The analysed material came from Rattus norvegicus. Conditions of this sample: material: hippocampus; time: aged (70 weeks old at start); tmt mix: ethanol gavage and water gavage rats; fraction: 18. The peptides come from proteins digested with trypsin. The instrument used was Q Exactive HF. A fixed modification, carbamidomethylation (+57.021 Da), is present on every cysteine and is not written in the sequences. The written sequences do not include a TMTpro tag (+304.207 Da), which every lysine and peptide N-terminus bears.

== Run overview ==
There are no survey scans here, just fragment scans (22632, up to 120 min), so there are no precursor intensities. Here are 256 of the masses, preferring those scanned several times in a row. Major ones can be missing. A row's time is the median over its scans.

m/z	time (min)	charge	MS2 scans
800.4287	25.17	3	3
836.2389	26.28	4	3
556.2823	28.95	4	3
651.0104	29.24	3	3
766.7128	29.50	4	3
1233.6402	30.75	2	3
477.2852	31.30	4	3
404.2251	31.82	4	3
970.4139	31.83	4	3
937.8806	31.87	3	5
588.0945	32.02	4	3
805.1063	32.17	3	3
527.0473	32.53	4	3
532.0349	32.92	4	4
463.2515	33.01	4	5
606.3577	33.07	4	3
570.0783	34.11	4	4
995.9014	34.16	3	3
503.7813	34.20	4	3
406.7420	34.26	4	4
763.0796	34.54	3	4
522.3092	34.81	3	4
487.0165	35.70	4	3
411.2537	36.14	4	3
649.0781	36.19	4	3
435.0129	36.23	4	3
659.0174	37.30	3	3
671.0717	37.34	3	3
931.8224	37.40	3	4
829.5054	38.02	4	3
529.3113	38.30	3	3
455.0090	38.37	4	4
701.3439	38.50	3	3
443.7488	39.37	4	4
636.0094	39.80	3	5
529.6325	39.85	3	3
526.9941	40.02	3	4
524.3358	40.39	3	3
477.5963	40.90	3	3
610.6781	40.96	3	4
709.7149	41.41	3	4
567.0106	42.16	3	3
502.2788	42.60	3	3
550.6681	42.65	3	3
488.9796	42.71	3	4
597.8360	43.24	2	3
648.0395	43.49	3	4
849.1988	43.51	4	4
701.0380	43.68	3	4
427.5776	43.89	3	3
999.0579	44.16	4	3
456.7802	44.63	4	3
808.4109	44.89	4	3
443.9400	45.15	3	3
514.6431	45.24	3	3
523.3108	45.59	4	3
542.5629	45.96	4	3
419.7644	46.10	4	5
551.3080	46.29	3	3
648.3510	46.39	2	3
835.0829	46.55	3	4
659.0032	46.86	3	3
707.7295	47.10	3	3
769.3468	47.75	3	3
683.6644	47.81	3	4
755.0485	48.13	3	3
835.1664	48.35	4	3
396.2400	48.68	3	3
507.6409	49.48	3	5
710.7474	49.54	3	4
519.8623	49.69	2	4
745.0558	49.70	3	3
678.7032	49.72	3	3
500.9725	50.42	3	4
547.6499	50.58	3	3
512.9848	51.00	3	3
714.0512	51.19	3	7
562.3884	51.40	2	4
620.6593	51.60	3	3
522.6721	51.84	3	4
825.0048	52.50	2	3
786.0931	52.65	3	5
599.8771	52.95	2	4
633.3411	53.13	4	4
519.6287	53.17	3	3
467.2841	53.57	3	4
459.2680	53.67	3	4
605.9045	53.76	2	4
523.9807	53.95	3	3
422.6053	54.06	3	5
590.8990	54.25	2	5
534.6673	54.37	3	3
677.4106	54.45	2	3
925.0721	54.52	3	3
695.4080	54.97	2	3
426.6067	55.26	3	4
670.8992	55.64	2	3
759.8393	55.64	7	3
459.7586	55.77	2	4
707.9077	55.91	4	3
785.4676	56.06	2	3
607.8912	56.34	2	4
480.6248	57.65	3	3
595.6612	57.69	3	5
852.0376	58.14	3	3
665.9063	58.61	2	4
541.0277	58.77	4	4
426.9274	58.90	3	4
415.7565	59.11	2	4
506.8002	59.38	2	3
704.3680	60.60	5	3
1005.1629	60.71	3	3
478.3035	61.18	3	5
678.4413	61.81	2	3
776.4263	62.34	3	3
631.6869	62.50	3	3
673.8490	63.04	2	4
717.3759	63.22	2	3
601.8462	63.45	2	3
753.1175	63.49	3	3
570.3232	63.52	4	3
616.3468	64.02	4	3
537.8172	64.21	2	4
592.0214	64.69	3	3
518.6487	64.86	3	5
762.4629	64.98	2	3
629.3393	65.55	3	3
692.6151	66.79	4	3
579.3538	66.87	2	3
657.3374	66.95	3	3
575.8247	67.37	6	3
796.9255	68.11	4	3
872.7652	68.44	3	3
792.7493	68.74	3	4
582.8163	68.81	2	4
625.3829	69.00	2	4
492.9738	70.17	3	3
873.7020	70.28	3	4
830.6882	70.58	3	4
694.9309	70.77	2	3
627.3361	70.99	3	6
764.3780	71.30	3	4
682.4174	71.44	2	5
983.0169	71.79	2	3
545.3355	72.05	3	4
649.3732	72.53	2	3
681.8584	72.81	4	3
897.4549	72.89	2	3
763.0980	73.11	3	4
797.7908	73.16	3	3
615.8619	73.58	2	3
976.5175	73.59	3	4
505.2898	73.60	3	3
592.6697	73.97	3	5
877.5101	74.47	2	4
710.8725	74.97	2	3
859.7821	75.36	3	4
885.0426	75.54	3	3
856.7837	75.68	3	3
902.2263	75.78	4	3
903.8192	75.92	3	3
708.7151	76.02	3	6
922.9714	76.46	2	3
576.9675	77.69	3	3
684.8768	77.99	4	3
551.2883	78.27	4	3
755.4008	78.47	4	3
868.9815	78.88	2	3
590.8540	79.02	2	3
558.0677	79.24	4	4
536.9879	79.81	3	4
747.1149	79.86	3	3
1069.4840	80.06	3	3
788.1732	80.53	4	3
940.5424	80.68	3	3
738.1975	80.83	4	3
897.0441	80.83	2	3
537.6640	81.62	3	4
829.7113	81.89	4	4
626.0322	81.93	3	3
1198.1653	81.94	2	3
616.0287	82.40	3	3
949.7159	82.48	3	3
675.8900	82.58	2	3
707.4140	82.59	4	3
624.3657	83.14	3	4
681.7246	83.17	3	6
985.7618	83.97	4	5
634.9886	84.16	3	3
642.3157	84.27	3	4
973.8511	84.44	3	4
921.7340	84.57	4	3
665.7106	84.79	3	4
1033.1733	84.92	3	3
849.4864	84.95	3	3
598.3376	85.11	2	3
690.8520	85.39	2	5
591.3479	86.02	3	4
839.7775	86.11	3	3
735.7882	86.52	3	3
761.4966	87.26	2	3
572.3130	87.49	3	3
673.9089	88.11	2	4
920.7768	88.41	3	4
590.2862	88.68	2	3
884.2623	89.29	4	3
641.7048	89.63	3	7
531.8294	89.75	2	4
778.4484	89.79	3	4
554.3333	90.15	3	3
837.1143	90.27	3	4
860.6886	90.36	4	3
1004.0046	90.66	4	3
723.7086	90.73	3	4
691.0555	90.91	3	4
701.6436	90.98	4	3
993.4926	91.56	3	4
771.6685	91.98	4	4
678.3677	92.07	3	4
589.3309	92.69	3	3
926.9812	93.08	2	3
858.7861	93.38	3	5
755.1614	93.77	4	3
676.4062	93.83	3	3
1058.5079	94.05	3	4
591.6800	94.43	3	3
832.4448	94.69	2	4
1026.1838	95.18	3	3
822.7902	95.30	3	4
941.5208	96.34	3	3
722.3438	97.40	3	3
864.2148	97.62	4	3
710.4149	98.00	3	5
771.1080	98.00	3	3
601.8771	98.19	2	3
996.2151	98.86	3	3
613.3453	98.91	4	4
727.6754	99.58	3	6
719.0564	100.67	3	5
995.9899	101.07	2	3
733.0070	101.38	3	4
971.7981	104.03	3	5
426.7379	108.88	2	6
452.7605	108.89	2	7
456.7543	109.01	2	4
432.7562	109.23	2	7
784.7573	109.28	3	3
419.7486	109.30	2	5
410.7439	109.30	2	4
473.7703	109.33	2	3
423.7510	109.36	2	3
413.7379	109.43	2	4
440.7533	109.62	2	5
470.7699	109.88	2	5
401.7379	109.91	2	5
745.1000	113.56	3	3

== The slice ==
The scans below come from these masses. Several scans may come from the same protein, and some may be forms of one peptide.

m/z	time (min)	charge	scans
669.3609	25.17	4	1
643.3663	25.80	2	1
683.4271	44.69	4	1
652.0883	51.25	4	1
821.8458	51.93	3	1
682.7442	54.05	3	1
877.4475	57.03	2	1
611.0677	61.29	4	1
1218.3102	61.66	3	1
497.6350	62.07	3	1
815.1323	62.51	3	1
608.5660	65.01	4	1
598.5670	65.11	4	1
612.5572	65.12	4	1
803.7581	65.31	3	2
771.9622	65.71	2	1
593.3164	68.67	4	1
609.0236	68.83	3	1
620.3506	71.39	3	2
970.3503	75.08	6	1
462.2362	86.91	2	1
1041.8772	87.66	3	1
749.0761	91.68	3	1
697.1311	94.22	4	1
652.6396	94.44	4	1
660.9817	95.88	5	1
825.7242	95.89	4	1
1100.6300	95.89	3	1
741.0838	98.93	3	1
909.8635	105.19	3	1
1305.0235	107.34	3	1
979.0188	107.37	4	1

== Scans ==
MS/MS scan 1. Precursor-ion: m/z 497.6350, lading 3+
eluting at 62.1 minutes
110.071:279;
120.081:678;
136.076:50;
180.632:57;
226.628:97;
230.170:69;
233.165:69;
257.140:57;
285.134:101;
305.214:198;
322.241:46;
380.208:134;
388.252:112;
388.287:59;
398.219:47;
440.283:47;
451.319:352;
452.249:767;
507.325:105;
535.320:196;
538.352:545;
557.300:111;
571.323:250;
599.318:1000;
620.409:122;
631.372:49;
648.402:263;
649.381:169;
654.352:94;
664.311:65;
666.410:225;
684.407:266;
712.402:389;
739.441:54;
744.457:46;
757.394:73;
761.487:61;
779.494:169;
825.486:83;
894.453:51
Interpreted peaks: 120.081 imm. F, 305.214 cleaved tag, 451.319 y1, 452.249 b1, 535.320 b2-CH4SO, 538.352 y2, 571.323 a2, 599.318 b2, 648.402 y3-H2O, 649.381 y3-NH3, 666.410 y3, 684.407 a3, 712.402 b3, 761.487 y4-H2O, 779.494 y4, 825.486 b4
Sequence: M(+15.99)FILQSK
Probability correct: 99%
Protein: Prefoldin subunit 1 (Pfdn1, A0A8I6A4I0)

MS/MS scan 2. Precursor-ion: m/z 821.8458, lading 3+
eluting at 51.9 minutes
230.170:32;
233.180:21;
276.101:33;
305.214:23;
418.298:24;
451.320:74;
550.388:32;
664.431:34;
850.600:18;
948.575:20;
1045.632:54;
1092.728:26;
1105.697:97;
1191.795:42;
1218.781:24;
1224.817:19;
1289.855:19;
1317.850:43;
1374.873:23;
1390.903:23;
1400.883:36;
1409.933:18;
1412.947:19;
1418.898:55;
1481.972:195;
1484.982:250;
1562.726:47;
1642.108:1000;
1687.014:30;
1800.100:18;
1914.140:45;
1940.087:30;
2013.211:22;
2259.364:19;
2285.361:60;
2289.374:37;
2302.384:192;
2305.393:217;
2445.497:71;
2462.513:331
Interpreted peaks: 305.214 cleaved tag, 451.320 y1, 550.388 y2, 664.431 y3, 948.575 y6, 1045.632 y7, 1105.697 b4, 1218.781 b5, 1289.855 a6, 1317.850 b6, 1390.903 a7, 1400.883 b7-H2O, 1418.898 b7, 1687.014 b10, 1800.100 b11, 1914.140 b12, 2013.211 b13
Sequence: RKPDIVTPNGLNVK
Probability correct: 99%
Protein: Glycogen [starch] synthase, muscle (Gys1, A2RRU1)

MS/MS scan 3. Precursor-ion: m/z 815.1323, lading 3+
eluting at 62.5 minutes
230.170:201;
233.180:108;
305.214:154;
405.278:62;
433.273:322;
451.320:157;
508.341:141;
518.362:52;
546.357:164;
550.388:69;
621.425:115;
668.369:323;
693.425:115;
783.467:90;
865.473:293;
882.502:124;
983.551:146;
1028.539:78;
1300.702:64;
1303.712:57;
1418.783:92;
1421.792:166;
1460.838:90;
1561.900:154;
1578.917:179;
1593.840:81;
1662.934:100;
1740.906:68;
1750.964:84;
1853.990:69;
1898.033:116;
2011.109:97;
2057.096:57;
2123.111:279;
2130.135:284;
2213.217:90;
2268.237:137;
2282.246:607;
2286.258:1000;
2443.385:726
Interpreted peaks: 305.214 cleaved tag, 405.278 a1, 433.273 b1, 451.320 y1, 508.341 y2, 518.362 a2, 546.357 b2, 668.369 y3, 693.425 b3, 865.473 b5, 882.502 y5, 983.551 y6, 1028.539 b6, 1460.838 b7, 1578.917 y8, 1662.934 b9, 1750.964 y10, 1898.033 y11, 2011.109 y12, 2443.385 p
Sequence: QIFGDYKTTICGK
Probability correct: 99%
Protein: Myelin proteolipid protein (Plp1, P60203)

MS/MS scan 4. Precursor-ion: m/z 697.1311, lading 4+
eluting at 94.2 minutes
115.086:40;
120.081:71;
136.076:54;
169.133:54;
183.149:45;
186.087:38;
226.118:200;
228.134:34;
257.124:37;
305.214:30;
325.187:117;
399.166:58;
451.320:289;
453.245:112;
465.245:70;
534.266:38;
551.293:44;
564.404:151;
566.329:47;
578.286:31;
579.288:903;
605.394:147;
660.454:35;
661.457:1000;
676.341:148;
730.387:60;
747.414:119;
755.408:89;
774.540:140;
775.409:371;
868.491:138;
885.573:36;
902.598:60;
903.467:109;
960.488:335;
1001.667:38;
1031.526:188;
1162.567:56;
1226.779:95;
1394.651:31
Interpreted peaks: 120.081 imm. F, 136.076 imm. Y, 186.087 int. QG, 226.118 int. PQ, 228.134 int. VQ, 257.124 int. QGA, 305.214 cleaved tag, 325.187 int. PVQ, 451.320 y1, 453.245 int. PQVQ, 465.245 b1, 551.293 a2, 564.404 y2, 566.329 int. PQVQL, 579.288 b2, 661.457 y3, 676.341 b3, 747.414 a4, 774.540 y4, 775.409 b4, 885.573 y5-NH3, 902.598 y5, 903.467 b5, 960.488 b6, 1001.667 y6, 1031.526 b7, 1162.567 b8, 1226.779 y8, 1394.651 b10-H2O
Sequence: CNPVQGAMYSFPQVQLPLK
Probability correct: 99%
Protein: Alanine aminotransferase 1 (Gpt, P25409)

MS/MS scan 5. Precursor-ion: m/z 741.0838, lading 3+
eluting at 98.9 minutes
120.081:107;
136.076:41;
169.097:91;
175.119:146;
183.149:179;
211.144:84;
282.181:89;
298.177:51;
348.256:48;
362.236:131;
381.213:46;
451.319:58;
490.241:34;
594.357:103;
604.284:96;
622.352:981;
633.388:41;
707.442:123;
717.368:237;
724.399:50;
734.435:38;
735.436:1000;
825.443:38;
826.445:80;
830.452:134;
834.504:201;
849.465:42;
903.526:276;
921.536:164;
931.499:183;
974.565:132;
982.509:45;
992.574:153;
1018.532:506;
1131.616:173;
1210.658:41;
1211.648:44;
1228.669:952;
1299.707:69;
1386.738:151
Interpreted peaks: 136.076 imm. Y, 169.097 int. AP, 175.119 y1, 183.149 int. PL-CO, 211.144 int. PL, 282.181 int. APL, 298.177 int. PLS, 362.236 b1, 490.241 y3, 594.357 a3, 604.284 y4, 622.352 b3, 707.442 a4, 717.368 y5, 735.436 b4, 830.452 y6, 834.504 b5, 903.526 b6-H2O, 921.536 b6, 931.499 y7, 974.565 b7-H2O, 992.574 b7, 1018.532 y8, 1131.616 y9, 1210.658 y10-H2O, 1211.648 y10-NH3, 1228.669 y10, 1299.707 y11, 1386.738 y12
Sequence: GPYLVSAPLSTIINWER as its M+1 isotope
Probability correct: 99%
Protein: Chromodomain-helicase-DNA-binding protein 5 (Chd5, D3ZD32)

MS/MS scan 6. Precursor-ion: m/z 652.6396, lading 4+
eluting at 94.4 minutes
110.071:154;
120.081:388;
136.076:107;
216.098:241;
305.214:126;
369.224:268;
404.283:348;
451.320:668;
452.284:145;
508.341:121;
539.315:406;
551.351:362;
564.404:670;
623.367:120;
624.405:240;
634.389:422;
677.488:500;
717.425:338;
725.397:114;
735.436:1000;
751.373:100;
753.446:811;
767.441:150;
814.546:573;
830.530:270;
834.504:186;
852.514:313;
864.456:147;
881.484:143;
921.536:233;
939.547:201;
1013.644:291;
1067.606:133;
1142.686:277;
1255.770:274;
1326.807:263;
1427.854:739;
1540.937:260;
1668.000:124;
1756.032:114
Interpreted peaks: 110.071 imm. H, 120.081 imm. F, 216.098 int. SQ, 305.214 cleaved tag, 404.283 b1, 451.320 y1, 551.351 b2, 564.404 y2, 624.405 a3, 634.389 b3-H2O, 677.488 y3, 753.446 b4, 814.546 y4, 834.504 b5-H2O, 852.514 b5, 921.536 b6-H2O, 939.547 b6, 1013.644 y6, 1067.606 b7, 1142.686 y7, 1255.770 y8, 1326.807 y9, 1427.854 y10, 1540.937 y11, 1756.032 y13
Sequence: VFTTVSQITAIEAQHLLK
Probability correct: 99%
Protein: Glycogen [starch] synthase, muscle (Gys1, A2RRU1)

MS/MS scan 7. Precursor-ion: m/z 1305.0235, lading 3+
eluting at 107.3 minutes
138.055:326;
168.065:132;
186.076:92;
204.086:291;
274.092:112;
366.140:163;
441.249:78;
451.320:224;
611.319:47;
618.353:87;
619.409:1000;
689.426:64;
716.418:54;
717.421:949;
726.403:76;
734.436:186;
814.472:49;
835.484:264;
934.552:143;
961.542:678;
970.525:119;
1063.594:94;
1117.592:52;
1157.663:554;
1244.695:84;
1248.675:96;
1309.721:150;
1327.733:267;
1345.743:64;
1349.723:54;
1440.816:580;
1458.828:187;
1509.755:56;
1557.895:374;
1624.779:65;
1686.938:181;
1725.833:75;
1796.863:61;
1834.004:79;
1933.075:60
Interpreted peaks: 441.249 int. VPFP, 451.320 y1, 618.353 b3, 619.409 y3, 689.426 a4, 717.421 b4, 734.436 y4, 814.472 b5, 835.484 y5, 934.552 y6, 961.542 b6, 1063.594 y7, 1157.663 b8, 1244.695 b9, 1248.675 y9, 1327.733 b10-H2O, 1345.743 b10, 1349.723 y10, 1440.816 b11-H2O, 1458.828 b11, 1509.755 y11, 1557.895 b12, 1624.779 y12, 1686.938 b13, 1725.833 y13, 1796.863 y14, 1834.004 b14, 1933.075 b15
Sequence: AQNVPFPVSTLVEFVIAATDCTGQEVTDPAK
Probability correct: 99%
Protein: Alpha-2-HS-glycoprotein (Ahsg, P24090)

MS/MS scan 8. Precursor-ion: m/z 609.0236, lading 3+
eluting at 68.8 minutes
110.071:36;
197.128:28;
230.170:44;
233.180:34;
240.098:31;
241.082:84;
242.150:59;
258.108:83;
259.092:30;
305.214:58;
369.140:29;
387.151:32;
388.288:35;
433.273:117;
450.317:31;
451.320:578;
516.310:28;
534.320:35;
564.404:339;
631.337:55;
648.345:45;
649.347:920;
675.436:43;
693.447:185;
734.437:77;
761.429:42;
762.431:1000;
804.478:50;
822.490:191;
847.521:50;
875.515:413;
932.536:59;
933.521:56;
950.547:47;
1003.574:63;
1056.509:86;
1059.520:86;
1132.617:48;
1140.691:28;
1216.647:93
Interpreted peaks: 240.098 int. QE-H2O, 241.082 int. EE-H2O, 242.150 int. LQ, 258.108 int. QE, 259.092 int. EE, 305.214 cleaved tag, 369.140 int. QEE-H2O, 387.151 int. QEE, 433.273 b1, 451.320 y1, 516.310 b2-H2O, 534.320 b2, 564.404 y2, 631.337 b3-H2O, 649.347 b3, 675.436 y3-H2O, 693.447 y3, 734.437 a4, 762.431 b4, 804.478 y4-H2O, 822.490 y4, 847.521 a5, 875.515 b5, 932.536 y5-H2O, 933.521 y5-NH3, 950.547 y5, 1003.574 b6, 1132.617 b7
Sequence: QTDLLQEELK
Probability correct: 99%
Protein: LHFPL tetraspan subfamily member 4 protein (Lhfpl4, Q7TSY2)

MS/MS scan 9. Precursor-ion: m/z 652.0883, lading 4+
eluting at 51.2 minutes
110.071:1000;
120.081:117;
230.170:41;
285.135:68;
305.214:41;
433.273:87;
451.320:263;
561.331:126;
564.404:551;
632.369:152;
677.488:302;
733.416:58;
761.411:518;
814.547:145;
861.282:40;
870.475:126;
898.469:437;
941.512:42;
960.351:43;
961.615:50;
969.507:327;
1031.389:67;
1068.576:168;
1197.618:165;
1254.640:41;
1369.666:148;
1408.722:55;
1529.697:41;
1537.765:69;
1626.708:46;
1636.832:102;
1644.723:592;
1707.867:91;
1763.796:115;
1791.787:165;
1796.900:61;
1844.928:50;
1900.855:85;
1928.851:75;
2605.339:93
Interpreted peaks: 110.071 imm. H, 120.081 imm. F, 285.135 int. FH, 305.214 cleaved tag, 433.273 b1, 451.320 y1, 561.331 b2, 564.404 y2, 632.369 b3, 677.488 y3, 733.416 a4, 761.411 b4, 814.547 y4, 870.475 a5, 898.469 b5, 941.512 a6, 961.615 y5, 969.507 b6, 1068.576 b7, 1197.618 b8, 1254.640 b9, 1369.666 b10, 1408.722 y9, 1529.697 b11, 1537.765 y10, 1626.708 b12-H2O, 1636.832 y11, 1644.723 b12, 1707.867 y12, 1763.796 a13, 1791.787 b13, 1844.928 y13, 1900.855 a14, 1928.851 b14, 2605.339 p
Sequence: QQAEHAVEGDCDFHILK
Probability correct: 99%
Protein: Alpha-2-HS-glycoprotein (Ahsg, P24090)

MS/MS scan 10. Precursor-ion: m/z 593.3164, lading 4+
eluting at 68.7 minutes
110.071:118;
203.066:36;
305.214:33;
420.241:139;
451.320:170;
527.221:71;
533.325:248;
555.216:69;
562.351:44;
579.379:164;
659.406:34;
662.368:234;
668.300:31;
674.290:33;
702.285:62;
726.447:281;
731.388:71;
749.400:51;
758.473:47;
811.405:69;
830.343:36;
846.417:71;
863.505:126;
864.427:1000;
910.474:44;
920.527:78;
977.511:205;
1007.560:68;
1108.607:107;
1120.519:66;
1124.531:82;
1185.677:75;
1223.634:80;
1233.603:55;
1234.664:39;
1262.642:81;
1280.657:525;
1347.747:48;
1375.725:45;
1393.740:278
Interpreted peaks: 110.071 imm. H, 203.066 int. SD, 305.214 cleaved tag, 420.241 b1, 451.320 y1, 533.325 b2, 562.351 y2-NH3, 579.379 y2, 662.368 b3, 726.447 y3, 731.388 b4-H2O, 749.400 b4, 846.417 b5-H2O, 863.505 y4, 864.427 b5, 920.527 y5, 977.511 b6, 1007.560 y6, 1108.607 y7, 1223.634 y8, 1262.642 b9, 1280.657 y9, 1375.725 y10-H2O, 1393.740 y10
Sequence: DLESDIIGDTSGHFQK
Probability correct: 99%
Protein: Annexin A6 (Anxa6, P48037)

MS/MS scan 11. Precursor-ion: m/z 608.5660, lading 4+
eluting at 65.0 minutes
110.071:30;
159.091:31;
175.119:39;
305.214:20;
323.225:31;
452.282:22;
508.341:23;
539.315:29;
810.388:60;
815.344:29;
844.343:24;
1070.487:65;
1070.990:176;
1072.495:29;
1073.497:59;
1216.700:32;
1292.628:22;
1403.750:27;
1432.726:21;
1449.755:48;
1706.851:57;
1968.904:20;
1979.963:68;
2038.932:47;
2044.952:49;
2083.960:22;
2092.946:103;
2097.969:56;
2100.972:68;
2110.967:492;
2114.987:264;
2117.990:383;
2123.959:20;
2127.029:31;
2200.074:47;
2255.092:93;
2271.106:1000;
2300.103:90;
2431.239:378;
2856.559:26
Interpreted peaks: 159.091 imm. W, 175.119 y1, 305.214 cleaved tag, 452.282 b1, 539.315 b2, 810.388 y8, 1706.851 y14, 1979.963 y16, 2431.239 p
Sequence: FSWGAEGQKPGFGYGGR plus a sodium ion in place of a proton (+21.982 Da), site not determined
Probability correct: 40%
Protein: Myelin basic protein (Mbp, P02688), if the peptide is right

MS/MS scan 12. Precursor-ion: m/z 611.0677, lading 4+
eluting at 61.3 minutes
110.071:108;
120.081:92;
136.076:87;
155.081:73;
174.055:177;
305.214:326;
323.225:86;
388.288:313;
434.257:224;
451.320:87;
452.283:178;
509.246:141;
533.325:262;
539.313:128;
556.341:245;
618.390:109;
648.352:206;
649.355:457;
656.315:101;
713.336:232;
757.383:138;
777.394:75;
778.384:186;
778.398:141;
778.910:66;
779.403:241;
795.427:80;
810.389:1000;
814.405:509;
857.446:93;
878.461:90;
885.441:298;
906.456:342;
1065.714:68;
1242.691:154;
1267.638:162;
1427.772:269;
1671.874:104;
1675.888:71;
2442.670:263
Interpreted peaks: 120.081 imm. F, 136.076 imm. Y, 155.081 int. PG, 305.214 cleaved tag, 452.283 b1, 509.246 y5, 539.313 b2, 618.390 int. GQK, 656.315 y6, 713.336 y7, 757.383 b3, 778.910 y12++, 810.389 y8, 814.405 b4, 857.446 a5, 885.441 b5, 1242.691 y9, 1427.772 y11
Sequence: FSW(+31.99)GAEGQKPGFGYGGR
Probability correct: 90%
Protein: Myelin basic protein (Mbp, P02688)

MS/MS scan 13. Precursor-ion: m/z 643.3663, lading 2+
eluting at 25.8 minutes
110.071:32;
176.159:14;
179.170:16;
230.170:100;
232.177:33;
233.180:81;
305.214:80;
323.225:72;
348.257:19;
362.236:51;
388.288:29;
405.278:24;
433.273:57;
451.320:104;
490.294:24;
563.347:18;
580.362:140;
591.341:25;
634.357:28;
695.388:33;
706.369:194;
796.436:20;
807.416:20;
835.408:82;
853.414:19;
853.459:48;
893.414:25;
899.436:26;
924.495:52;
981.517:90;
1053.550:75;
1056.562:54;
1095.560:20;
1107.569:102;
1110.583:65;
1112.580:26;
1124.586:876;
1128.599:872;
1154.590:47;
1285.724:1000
Interpreted peaks: 305.214 cleaved tag, 362.236 b1, 405.278 a2, 433.273 b2, 451.320 y1, 490.294 b3, 563.347 a4, 580.362 y2, 591.341 b4, 634.357 p-H2O++, 695.388 y3, 706.369 b5, 796.436 y4, 807.416 a6, 835.408 b6, 853.459 y5, 924.495 y6, 1285.724 p
Sequence: GAGTDEK
Probability correct: 99%
Protein: Annexin A6 (Anxa6, P48037) (or a close relative)

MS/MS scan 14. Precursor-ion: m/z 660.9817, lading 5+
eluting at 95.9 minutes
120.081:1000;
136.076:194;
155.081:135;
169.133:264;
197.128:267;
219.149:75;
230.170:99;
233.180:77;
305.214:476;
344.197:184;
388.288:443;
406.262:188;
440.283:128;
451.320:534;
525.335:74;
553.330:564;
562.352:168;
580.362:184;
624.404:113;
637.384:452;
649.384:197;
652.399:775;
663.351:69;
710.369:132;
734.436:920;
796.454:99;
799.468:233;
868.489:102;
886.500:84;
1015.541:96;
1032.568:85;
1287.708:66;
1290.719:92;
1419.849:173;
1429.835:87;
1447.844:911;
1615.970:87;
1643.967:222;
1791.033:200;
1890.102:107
Interpreted peaks: 120.081 imm. F, 136.076 imm. Y, 155.081 int. PG, 169.133 int. PV-CO, 197.128 int. PV, 305.214 cleaved tag, 344.197 int. PVF, 406.262 b1, 451.320 y1, 525.335 a2, 553.330 b2, 562.352 y2-H2O, 580.362 y2, 624.404 a3, 637.384 y3, 649.384 int. SEK, 652.399 b3, 663.351 int. PVFVYG, 734.436 y4, 796.454 int. FSEK, 799.468 b4, 868.489 b5-H2O, 886.500 b5, 1015.541 b6, 1419.849 a7, 1429.835 b7-H2O, 1447.844 b7, 1615.970 a9, 1643.967 b9, 1791.033 b10, 1890.102 b11
Sequence: TFVFSEKPVFVYGLLTEPGEK as its M+1 isotope
Probability correct: 99%
Protein: Sortilin-related receptor (Sorl1, P0DSP1)

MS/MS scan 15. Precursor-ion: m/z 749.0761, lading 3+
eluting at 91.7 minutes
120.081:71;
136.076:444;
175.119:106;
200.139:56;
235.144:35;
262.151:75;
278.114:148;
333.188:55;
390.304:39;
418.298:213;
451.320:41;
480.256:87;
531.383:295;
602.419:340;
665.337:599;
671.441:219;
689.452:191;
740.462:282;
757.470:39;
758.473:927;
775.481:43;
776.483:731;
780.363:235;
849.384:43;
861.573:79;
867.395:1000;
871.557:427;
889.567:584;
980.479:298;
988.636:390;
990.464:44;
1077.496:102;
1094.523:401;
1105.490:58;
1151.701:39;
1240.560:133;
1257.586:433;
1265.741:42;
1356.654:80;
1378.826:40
Interpreted peaks: 120.081 imm. F, 136.076 imm. Y, 175.119 y1, 262.151 y2, 278.114 int. YN, 333.188 y3, 390.304 a1, 418.298 b1, 480.256 y4, 531.383 b2, 602.419 b3, 665.337 y6, 671.441 b4-H2O, 689.452 b4, 758.473 b5-H2O, 776.483 b5, 780.363 y7, 849.384 y8-H2O, 861.573 a6, 867.395 y8, 871.557 b6-H2O, 889.567 b6, 980.479 y9, 988.636 b7, 1077.496 y10-NH3, 1094.523 y10, 1151.701 b8, 1240.560 y11-NH3, 1257.586 y11, 1265.741 b9, 1356.654 y12, 1378.826 b10
Sequence: ILASSLVYNISDGQFASR
Probability correct: 99%
Protein: HECT domain E3 ubiquitin protein ligase 4 (Hectd4, A0A8I5ZZM0)

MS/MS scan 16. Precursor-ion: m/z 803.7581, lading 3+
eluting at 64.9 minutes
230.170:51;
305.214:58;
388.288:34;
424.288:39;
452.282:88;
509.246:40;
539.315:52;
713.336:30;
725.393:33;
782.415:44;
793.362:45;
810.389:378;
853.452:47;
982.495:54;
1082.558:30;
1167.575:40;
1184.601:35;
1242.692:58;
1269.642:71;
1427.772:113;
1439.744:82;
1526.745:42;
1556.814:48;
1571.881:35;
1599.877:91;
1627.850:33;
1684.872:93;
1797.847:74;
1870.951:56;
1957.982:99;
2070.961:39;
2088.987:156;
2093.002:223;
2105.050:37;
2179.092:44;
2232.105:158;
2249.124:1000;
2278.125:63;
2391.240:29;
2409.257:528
Against scan 12, the neutral mass is about 31.99 Da lighter. The peaks in common include that scan's b1, b2, y5, y7, y8, y9 and y11. Shifted by that mass: that scan's b3 to 725.393, b4 to 782.415, b5 to 853.452.
Interpreted peaks: 305.214 cleaved tag, 424.288 a1, 452.282 b1, 509.246 y5, 539.315 b2, 713.336 y7, 725.393 b3, 782.415 b4, 793.362 y8-NH3, 810.389 y8, 853.452 b5, 982.495 b6, 1167.575 b8, 1242.692 y9, 1427.772 y11, 1556.814 y12, 1571.881 a9, 1599.877 b9, 1627.850 y13, 1684.872 y14, 1870.951 y15, 1957.982 y16, 2409.257 p
Sequence: FSWGAEGQKPGFGYGGR
Probability correct: 99%
Protein: Myelin basic protein (Mbp, P02688)

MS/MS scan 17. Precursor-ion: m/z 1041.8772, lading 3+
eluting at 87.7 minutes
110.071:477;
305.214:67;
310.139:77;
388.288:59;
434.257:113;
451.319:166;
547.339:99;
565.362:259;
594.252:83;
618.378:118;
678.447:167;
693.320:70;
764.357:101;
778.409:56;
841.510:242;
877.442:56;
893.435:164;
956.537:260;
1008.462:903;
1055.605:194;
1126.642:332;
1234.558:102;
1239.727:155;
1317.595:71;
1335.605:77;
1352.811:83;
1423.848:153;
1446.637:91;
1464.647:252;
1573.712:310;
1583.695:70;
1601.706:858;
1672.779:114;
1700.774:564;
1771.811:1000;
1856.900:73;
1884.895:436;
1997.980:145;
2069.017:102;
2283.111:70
Interpreted peaks: 110.071 imm. H, 305.214 cleaved tag, 434.257 b1, 451.319 y1, 547.339 b2, 565.362 y2, 594.252 int. PETEH, 618.378 b3, 678.447 y3, 693.320 int. PETEHV, 778.409 b4, 841.510 y4, 893.435 b5, 956.537 y5, 1008.462 b6, 1055.605 y6, 1126.642 y7, 1234.558 b8, 1239.727 y8, 1317.595 b9-H2O, 1335.605 b9, 1352.811 y9, 1423.848 y10, 1446.637 b10-H2O, 1464.647 b10, 1573.712 a11, 1583.695 b11-H2O, 1601.706 b11, 1672.779 a12, 1700.774 b12, 1771.811 b13, 1856.900 a14, 1884.895 b14, 1997.980 b15, 2069.017 b16, 2283.111 b18
Sequence: ELACDDPETEHVALIAVDYLNK
Probability correct: 99%
Protein: Alpha-2-HS-glycoprotein (Ahsg, P24090)

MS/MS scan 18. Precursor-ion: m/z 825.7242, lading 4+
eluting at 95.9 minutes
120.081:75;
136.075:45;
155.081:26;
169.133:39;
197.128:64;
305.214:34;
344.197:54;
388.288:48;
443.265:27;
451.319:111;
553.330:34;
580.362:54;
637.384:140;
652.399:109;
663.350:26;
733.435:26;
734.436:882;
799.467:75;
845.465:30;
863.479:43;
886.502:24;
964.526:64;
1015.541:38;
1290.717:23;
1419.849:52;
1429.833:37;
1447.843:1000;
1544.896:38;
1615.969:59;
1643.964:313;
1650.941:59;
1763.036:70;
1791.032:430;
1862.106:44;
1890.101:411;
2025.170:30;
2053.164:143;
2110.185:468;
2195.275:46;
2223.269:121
Interpreted peaks: 120.081 imm. F, 136.075 imm. Y, 155.081 int. PG, 169.133 int. PV-CO, 197.128 int. PV, 305.214 cleaved tag, 344.197 int. PVF, 443.265 int. PVFV, 451.319 y1, 553.330 b2, 580.362 y2, 637.384 y3, 652.399 b3, 663.350 int. PVFVYG, 734.436 y4, 799.467 b4, 845.465 y5-H2O, 863.479 y5, 886.502 b5, 964.526 y6, 1015.541 b6, 1419.849 a7, 1429.833 b7-H2O, 1447.843 b7, 1544.896 b8, 1615.969 a9, 1643.964 b9, 1763.036 a10, 1791.032 b10, 1862.106 a11, 1890.101 b11, 2025.170 a12, 2053.164 b12, 2110.185 b13, 2195.275 a14, 2223.269 b14
Sequence: TFVFSEKPVFVYGLLTEPGEK
Probability correct: 99%
Protein: Sortilin-related receptor (Sorl1, P0DSP1)

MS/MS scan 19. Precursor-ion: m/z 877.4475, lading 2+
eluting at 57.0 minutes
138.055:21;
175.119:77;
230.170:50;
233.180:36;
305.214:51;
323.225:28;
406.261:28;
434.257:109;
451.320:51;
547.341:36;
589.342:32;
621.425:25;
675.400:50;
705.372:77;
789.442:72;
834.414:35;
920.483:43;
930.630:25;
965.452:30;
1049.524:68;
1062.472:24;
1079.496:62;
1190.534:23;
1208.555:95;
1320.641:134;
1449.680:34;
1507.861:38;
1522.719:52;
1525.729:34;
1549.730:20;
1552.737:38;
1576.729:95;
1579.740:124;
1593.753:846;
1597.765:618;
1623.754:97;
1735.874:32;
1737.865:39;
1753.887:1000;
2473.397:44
Interpreted peaks: 175.119 y1, 305.214 cleaved tag, 406.261 a1, 434.257 b1, 547.341 b2, 675.400 b3, 705.372 y6, 789.442 b4, 834.414 y7, 920.483 b5, 965.452 y8, 1049.524 b6, 1062.472 y9-NH3, 1079.496 y9, 1190.534 y10-NH3, 1320.641 y11, 1753.887 p
Sequence: ELQNMECVTAVR
Probability correct: 99%
Protein: HECT domain E3 ubiquitin protein ligase 4 (Hectd4, A0A8I5ZZM0)

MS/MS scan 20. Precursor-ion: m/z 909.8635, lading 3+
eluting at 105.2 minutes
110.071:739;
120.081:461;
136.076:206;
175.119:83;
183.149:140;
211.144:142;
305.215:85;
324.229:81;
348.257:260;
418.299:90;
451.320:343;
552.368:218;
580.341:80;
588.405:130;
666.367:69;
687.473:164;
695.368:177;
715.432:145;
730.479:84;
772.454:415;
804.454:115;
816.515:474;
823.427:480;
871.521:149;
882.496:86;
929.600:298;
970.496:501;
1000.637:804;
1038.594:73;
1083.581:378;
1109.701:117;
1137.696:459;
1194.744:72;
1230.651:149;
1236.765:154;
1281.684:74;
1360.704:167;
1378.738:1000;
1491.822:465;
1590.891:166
Interpreted peaks: 110.071 imm. H, 120.081 imm. F, 175.119 y1, 183.149 int. LP-CO, 211.144 int. LP, 305.215 cleaved tag, 418.299 b1, 588.405 b3, 687.473 b4, 816.515 b5, 929.600 b6, 1000.637 b7, 1109.701 a8, 1137.696 b8, 1236.765 b9, 1281.684 y10, 1378.738 y11, 1491.822 y12, 1590.891 y13
Sequence: IGIVELAHVLPTEENFLLLFR
Probability correct: 99%
Protein: Calbindin (Calb1, P07171)

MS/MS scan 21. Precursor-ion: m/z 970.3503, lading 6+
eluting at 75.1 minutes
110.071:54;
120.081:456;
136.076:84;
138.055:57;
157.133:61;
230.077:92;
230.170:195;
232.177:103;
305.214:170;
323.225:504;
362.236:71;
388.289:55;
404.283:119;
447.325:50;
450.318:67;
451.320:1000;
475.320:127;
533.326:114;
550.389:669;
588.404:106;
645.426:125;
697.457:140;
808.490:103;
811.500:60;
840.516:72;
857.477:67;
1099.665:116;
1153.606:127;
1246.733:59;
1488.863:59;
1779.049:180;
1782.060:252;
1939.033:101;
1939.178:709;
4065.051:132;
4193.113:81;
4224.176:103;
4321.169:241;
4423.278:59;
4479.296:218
Interpreted peaks: none made
Sequence: none found

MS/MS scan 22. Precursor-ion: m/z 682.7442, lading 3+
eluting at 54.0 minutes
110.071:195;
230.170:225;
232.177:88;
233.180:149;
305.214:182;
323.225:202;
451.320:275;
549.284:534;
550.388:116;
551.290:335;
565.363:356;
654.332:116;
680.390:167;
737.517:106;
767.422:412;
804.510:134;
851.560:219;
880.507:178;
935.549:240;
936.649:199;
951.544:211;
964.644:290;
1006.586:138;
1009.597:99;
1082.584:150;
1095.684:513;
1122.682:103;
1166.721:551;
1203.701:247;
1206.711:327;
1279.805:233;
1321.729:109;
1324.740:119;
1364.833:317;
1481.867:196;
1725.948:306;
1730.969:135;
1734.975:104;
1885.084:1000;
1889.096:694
Interpreted peaks: 305.214 cleaved tag, 451.320 y1, 565.363 y3, 680.390 y4, 737.517 b1, 767.422 y5, 851.560 b2, 880.507 y6, 936.649 a3, 951.544 y7, 964.644 b3, 1082.584 y8, 1095.684 b4, 1166.721 b5, 1279.805 b6, 1481.867 b8
Sequence: KNIMALSDGGK
Probability correct: 99%
Protein: Calbindin (Calb1, P07171)

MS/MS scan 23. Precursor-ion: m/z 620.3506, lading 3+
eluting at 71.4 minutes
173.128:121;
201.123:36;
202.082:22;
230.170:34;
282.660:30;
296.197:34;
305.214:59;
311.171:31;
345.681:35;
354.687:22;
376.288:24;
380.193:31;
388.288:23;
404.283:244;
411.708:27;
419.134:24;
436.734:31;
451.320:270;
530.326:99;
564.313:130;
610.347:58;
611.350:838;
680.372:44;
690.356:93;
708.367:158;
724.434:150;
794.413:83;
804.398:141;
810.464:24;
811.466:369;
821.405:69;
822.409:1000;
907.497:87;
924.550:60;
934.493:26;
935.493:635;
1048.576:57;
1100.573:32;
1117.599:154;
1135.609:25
Interpreted peaks: 173.128 int. LS-CO, 201.123 int. LS, 202.082 int. SN, 305.214 cleaved tag, 376.288 a1, 404.283 b1, 419.134 int. CGSN, 451.320 y1, 564.313 b2, 611.350 y2, 680.372 a4, 690.356 b4-H2O, 708.367 b4, 724.434 y3, 794.413 a5, 804.398 b5-H2O, 811.466 y4, 822.409 b5, 907.497 a6, 924.550 y5, 935.493 b6, 1048.576 b7, 1117.599 b8-H2O, 1135.609 b8
Sequence: VCGSNLLSICK
Probability correct: 99%
Protein: Myelin proteolipid protein (Plp1, P60203)

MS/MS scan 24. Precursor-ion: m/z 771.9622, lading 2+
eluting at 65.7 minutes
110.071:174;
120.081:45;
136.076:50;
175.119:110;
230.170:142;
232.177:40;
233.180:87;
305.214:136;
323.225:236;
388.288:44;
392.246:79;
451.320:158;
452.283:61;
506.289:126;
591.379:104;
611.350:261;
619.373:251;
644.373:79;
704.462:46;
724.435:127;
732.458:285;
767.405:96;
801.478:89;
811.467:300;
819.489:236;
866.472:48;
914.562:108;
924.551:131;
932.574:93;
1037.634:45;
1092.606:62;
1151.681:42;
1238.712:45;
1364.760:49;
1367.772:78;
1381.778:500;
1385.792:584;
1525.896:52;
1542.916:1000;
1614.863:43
Against scan 23, this peptide measures about 316.12 Da lighter. The peaks in common include that scan's y1, y2, y3, y4 and y5. Shifted by that mass: scan 23's b4 to 392.246 (b1 here), b5 to 506.289 (b2 here), b6 to 619.373 (b3 here), b7 to 732.458 (b4 here), b8 to 819.489 (b5 here).
Interpreted peaks: 305.214 cleaved tag, 392.246 b1, 451.320 y1, 506.289 b2, 591.379 a3, 611.350 y2, 619.373 b3, 704.462 a4, 724.435 y3, 732.458 b4, 801.478 b5-H2O, 811.467 y4, 819.489 b5, 914.562 b6-H2O, 924.551 y5, 932.574 b6, 1037.634 y6, 1092.606 b7, 1151.681 y7, 1542.916 p
Sequence: SNLLSICK
Probability correct: 99%
Protein: Myelin proteolipid protein (Plp1, P60203)

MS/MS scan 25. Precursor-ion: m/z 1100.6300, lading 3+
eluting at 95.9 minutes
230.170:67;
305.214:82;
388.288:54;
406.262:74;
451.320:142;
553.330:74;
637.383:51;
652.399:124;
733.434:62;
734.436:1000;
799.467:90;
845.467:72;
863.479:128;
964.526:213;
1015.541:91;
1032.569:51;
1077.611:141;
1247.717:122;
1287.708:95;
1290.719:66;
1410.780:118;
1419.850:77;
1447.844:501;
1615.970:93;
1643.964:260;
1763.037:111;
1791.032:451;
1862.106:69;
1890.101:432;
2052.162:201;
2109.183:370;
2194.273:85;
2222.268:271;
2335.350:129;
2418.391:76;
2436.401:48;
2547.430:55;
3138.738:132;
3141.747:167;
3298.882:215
Same neutral mass as scan 18, in a different charge state and at about the same time. Shared peaks include that scan's b9, b10, b11, y1, y3, y4, y5 and y6.
Interpreted peaks: 305.214 cleaved tag, 406.262 b1, 451.320 y1, 553.330 b2, 637.383 y3, 652.399 b3, 734.436 y4, 799.467 b4, 845.467 y5-H2O, 863.479 y5, 964.526 y6, 1015.541 b6, 1077.611 y7, 1247.717 y9, 1410.780 y10, 1419.850 a7, 1447.844 b7, 1615.970 a9, 1643.964 b9, 1763.037 a10, 1791.032 b10, 1862.106 a11, 1890.101 b11
Sequence: TFVFSEKPVFVYGLLTEPGEK
Probability correct: 99%
Protein: Sortilin-related receptor (Sorl1, P0DSP1)

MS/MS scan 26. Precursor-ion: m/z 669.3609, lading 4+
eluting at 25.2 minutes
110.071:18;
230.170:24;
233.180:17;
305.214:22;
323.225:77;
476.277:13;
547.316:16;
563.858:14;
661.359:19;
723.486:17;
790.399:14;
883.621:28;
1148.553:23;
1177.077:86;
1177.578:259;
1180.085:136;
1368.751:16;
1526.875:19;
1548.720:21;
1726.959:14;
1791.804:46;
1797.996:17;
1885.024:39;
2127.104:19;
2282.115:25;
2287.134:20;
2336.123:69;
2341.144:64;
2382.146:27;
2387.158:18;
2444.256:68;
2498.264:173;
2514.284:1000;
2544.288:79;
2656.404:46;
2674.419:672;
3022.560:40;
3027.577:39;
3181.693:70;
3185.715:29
Interpreted peaks: 305.214 cleaved tag, 476.277 b2, 547.316 b3, 563.858 y4++, 661.359 b4, 790.399 b5, 883.621 y2, 1148.553 b9, 1526.875 y7, 1548.720 b12, 1726.959 y9, 1791.804 b14, 1797.996 y10, 1885.024 y11, 2674.419 p
Sequence: GNANESAAEERDQDKK
Probability correct: 90%
Protein: DNA (cytosine-5)-methyltransferase 1 (Dnmt1, Q9Z330)

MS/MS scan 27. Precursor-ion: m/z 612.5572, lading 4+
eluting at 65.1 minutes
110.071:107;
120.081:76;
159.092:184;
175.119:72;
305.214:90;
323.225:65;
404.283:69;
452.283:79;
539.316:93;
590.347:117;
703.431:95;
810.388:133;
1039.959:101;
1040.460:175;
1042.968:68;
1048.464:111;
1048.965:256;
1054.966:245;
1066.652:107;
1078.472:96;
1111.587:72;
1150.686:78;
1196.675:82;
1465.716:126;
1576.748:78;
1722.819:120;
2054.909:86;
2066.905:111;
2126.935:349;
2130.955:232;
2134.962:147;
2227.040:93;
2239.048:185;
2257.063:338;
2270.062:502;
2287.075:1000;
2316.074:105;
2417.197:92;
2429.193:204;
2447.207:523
Interpreted peaks: 120.081 imm. F, 159.092 imm. W, 175.119 y1, 305.214 cleaved tag, 452.283 b1, 539.316 b2, 810.388 y8, 1576.748 y12-H2O, 1722.819 y14, 2447.207 p
Sequence: FSWGAEGQKPGFGYGGR and a calcium ion in place of two protons (+37.947 Da), position not fixed by the fragments
Probability correct: 40%
Protein: Myelin basic protein (Mbp, P02688), if the peptide is right

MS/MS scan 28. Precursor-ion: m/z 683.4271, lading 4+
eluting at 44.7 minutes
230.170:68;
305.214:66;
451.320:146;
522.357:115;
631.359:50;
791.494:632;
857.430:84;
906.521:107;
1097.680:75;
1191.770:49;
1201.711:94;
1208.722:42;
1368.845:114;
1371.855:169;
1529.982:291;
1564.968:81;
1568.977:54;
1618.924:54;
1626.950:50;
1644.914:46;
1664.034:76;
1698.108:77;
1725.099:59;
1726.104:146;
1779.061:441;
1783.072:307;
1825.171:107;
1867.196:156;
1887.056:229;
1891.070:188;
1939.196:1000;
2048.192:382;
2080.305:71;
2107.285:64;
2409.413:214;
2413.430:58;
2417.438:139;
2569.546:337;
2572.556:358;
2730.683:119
Interpreted peaks: 305.214 cleaved tag, 451.320 y1, 522.357 y2, 791.494 y5, 906.521 y6, 1097.680 b5, 1201.711 y9, 1529.982 b6, 1698.108 a8, 1726.104 b8, 1825.171 b9, 2730.683 p
Sequence: KSSSVKPVVDPATAK
Probability correct: 99%
Protein: Anamorsin (Ciapin1, Q5XID1)

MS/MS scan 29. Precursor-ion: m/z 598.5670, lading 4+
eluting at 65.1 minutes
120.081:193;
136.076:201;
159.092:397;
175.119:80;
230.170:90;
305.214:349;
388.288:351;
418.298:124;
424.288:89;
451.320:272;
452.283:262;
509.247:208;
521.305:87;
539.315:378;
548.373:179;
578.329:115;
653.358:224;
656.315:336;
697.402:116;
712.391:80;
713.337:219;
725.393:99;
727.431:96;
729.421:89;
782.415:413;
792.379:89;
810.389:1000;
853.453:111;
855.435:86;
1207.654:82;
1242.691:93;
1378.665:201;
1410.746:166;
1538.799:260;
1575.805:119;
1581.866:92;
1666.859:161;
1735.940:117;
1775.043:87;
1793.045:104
Relative to scan 16, this peptide measures about 18.01 Da lighter. The peaks in common include that scan's b2, b3, b4, b5, y5, y7, y8 and y9. Moved by the same mass: that scan's b9 to 1581.866, y12 to 1538.799, y14 to 1666.859.
Interpreted peaks: 120.081 imm. F, 136.076 imm. Y, 159.092 imm. W, 175.119 y1, 305.214 cleaved tag, 424.288 a1, 452.283 b1, 509.247 y5, 521.305 b2-H2O, 539.315 b2, 656.315 y6, 697.402 a3, 713.337 y7, 725.393 b3, 729.421 int. E(-18.01)GQK, 782.415 b4, 810.389 y8, 853.453 b5, 1242.691 y9, 1410.746 y11-NH3, 1538.799 y12, 1581.866 b9, 1666.859 y14, 1735.940 b11
Sequence: FSWGAE(-18.01)GQKPGFGYGGR
Probability correct: 90%
Protein: Myelin basic protein (Mbp, P02688)

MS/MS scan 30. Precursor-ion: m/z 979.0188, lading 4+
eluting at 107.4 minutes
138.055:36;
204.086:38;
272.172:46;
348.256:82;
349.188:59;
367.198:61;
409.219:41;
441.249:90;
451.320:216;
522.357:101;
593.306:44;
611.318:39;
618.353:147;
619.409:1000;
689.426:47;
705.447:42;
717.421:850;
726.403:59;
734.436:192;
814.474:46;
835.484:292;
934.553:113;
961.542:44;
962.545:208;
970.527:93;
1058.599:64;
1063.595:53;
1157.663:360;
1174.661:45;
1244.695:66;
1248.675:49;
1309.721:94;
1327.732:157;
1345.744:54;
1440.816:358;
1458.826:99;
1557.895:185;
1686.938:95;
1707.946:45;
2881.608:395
Same neutral mass as scan 7, in a different charge state and at about the same time. Shared peaks include scan 7's b13, y1, y3, y4, y5, y6, y7 and y9.
Interpreted peaks: 348.256 a1, 441.249 int. VPFP, 451.320 y1, 522.357 y2, 618.353 b3, 619.409 y3, 689.426 a4, 717.421 b4, 734.436 y4, 814.474 b5, 835.484 y5, 934.553 y6, 961.542 b6, 1058.599 b7, 1063.595 y7, 1157.663 b8, 1244.695 b9, 1248.675 y9, 1327.732 b10-H2O, 1345.744 b10, 1440.816 b11-H2O, 1458.826 b11, 1557.895 b12, 1686.938 b13
Sequence: AQNVPFPVSTLVEFVIAATDCTGQEVTDPAK
Probability correct: 99%
Protein: Alpha-2-HS-glycoprotein (Ahsg, P24090)

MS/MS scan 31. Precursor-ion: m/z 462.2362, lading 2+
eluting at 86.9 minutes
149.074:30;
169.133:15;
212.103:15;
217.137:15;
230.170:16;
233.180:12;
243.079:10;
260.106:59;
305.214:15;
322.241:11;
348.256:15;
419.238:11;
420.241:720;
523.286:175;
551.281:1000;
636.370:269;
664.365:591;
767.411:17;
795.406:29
Interpreted peaks: none made
Sequence: no confident match

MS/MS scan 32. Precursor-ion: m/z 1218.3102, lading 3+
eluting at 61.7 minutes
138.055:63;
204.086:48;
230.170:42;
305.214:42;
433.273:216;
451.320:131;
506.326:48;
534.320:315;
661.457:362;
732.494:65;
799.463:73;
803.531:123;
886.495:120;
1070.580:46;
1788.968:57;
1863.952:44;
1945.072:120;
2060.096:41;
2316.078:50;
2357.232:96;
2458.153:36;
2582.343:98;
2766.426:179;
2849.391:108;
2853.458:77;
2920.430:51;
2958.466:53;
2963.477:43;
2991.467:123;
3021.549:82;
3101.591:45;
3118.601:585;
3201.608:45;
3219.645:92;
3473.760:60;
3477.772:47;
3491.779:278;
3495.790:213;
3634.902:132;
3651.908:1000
Interpreted peaks: none made
Sequence: none found

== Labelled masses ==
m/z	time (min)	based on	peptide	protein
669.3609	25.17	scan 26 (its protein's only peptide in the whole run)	GNANESAAEERDQDKK	Dnmt1 (rests on one peptide)
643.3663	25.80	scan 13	GAGTDEK	Anxa6 (or a close relative)
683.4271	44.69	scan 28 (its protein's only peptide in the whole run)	KSSSVKPVVDPATAK	Ciapin1 (rests on one peptide)
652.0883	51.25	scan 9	QQAEHAVEGDCDFHILK	Ahsg
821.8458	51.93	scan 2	RKPDIVTPNGLNVK	Gys1
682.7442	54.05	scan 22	KNIMALSDGGK	Calb1
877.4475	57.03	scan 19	ELQNMECVTAVR	Hectd4
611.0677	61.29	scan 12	FSW(+31.99)GAEGQKPGFGYGGR	Mbp
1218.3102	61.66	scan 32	unassigned	-
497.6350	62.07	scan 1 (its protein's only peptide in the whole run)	M(+15.99)FILQSK	Pfdn1 (rests on one peptide)
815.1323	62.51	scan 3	QIFGDYKTTICGK	Plp1
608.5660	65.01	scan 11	FSWGAEGQKPGFGYGGR with a sodium ion in place of a proton (+21.982 Da) (unlocalised) (only a guess)	Mbp, if the peptide is right
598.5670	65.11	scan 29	FSWGAE(-18.01)GQKPGFGYGGR	Mbp
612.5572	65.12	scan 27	FSWGAEGQKPGFGYGGR with a calcium ion in place of two protons (+37.947 Da) (unlocalised) (only a guess)	Mbp, if the peptide is right
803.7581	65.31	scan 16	FSWGAEGQKPGFGYGGR	Mbp
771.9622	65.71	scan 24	SNLLSICK	Plp1
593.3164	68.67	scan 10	DLESDIIGDTSGHFQK	Anxa6
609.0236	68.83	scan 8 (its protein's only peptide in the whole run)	QTDLLQEELK	Lhfpl4 (rests on one peptide)
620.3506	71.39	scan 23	VCGSNLLSICK	Plp1
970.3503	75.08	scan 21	unassigned	-
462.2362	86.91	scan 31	unassigned	-
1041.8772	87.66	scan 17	ELACDDPETEHVALIAVDYLNK	Ahsg
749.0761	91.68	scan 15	ILASSLVYNISDGQFASR	Hectd4
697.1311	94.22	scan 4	CNPVQGAMYSFPQVQLPLK	Gpt
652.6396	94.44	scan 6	VFTTVSQITAIEAQHLLK	Gys1
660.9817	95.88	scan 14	TFVFSEKPVFVYGLLTEPGEK as its M+1 isotope	Sorl1
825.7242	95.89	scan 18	TFVFSEKPVFVYGLLTEPGEK	Sorl1
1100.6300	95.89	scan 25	TFVFSEKPVFVYGLLTEPGEK	Sorl1
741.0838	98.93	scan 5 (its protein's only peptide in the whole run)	GPYLVSAPLSTIINWER as its M+1 isotope	Chd5 (rests on one peptide)
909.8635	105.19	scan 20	IGIVELAHVLPTEENFLLLFR	Calb1
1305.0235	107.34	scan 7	AQNVPFPVSTLVEFVIAATDCTGQEVTDPAK	Ahsg
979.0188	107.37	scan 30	AQNVPFPVSTLVEFVIAATDCTGQEVTDPAK	Ahsg

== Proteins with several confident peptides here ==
- Scans 2 and 6: 2 peptides of Glycogen [starch] synthase, muscle (Gys1, A2RRU1). These scans cover residues 254-285 of its 738 residues.
- Scans 3, 23 and 24: 3 peptides of Myelin proteolipid protein (Plp1, P60203). These scans cover residues 99-111 and 219-229 of its 277 residues.
- Scans 7, 9, 17 and 30: 3 peptides of Alpha-2-HS-glycoprotein (Ahsg, P24090). These scans cover residues 29-50, 104-120 and 188-218 of its 352 residues.
- Scans 10 and 13: 2 peptides of Annexin A6 (Anxa6, P48037). These scans cover residues 141-156 and 450-456 of its 673 residues. 1 of the peptides could also come from a close relative.
- Scans 15 and 19: 2 peptides of HECT domain E3 ubiquitin protein ligase 4 (Hectd4, A0A8I5ZZM0). These scans cover residues 647-664 and 4340-4351 of its 4506 residues.
- Scans 20 and 22: 2 peptides of Calbindin (Calb1, P07171). These scans cover residues 73-93 and 236-246 of its 261 residues.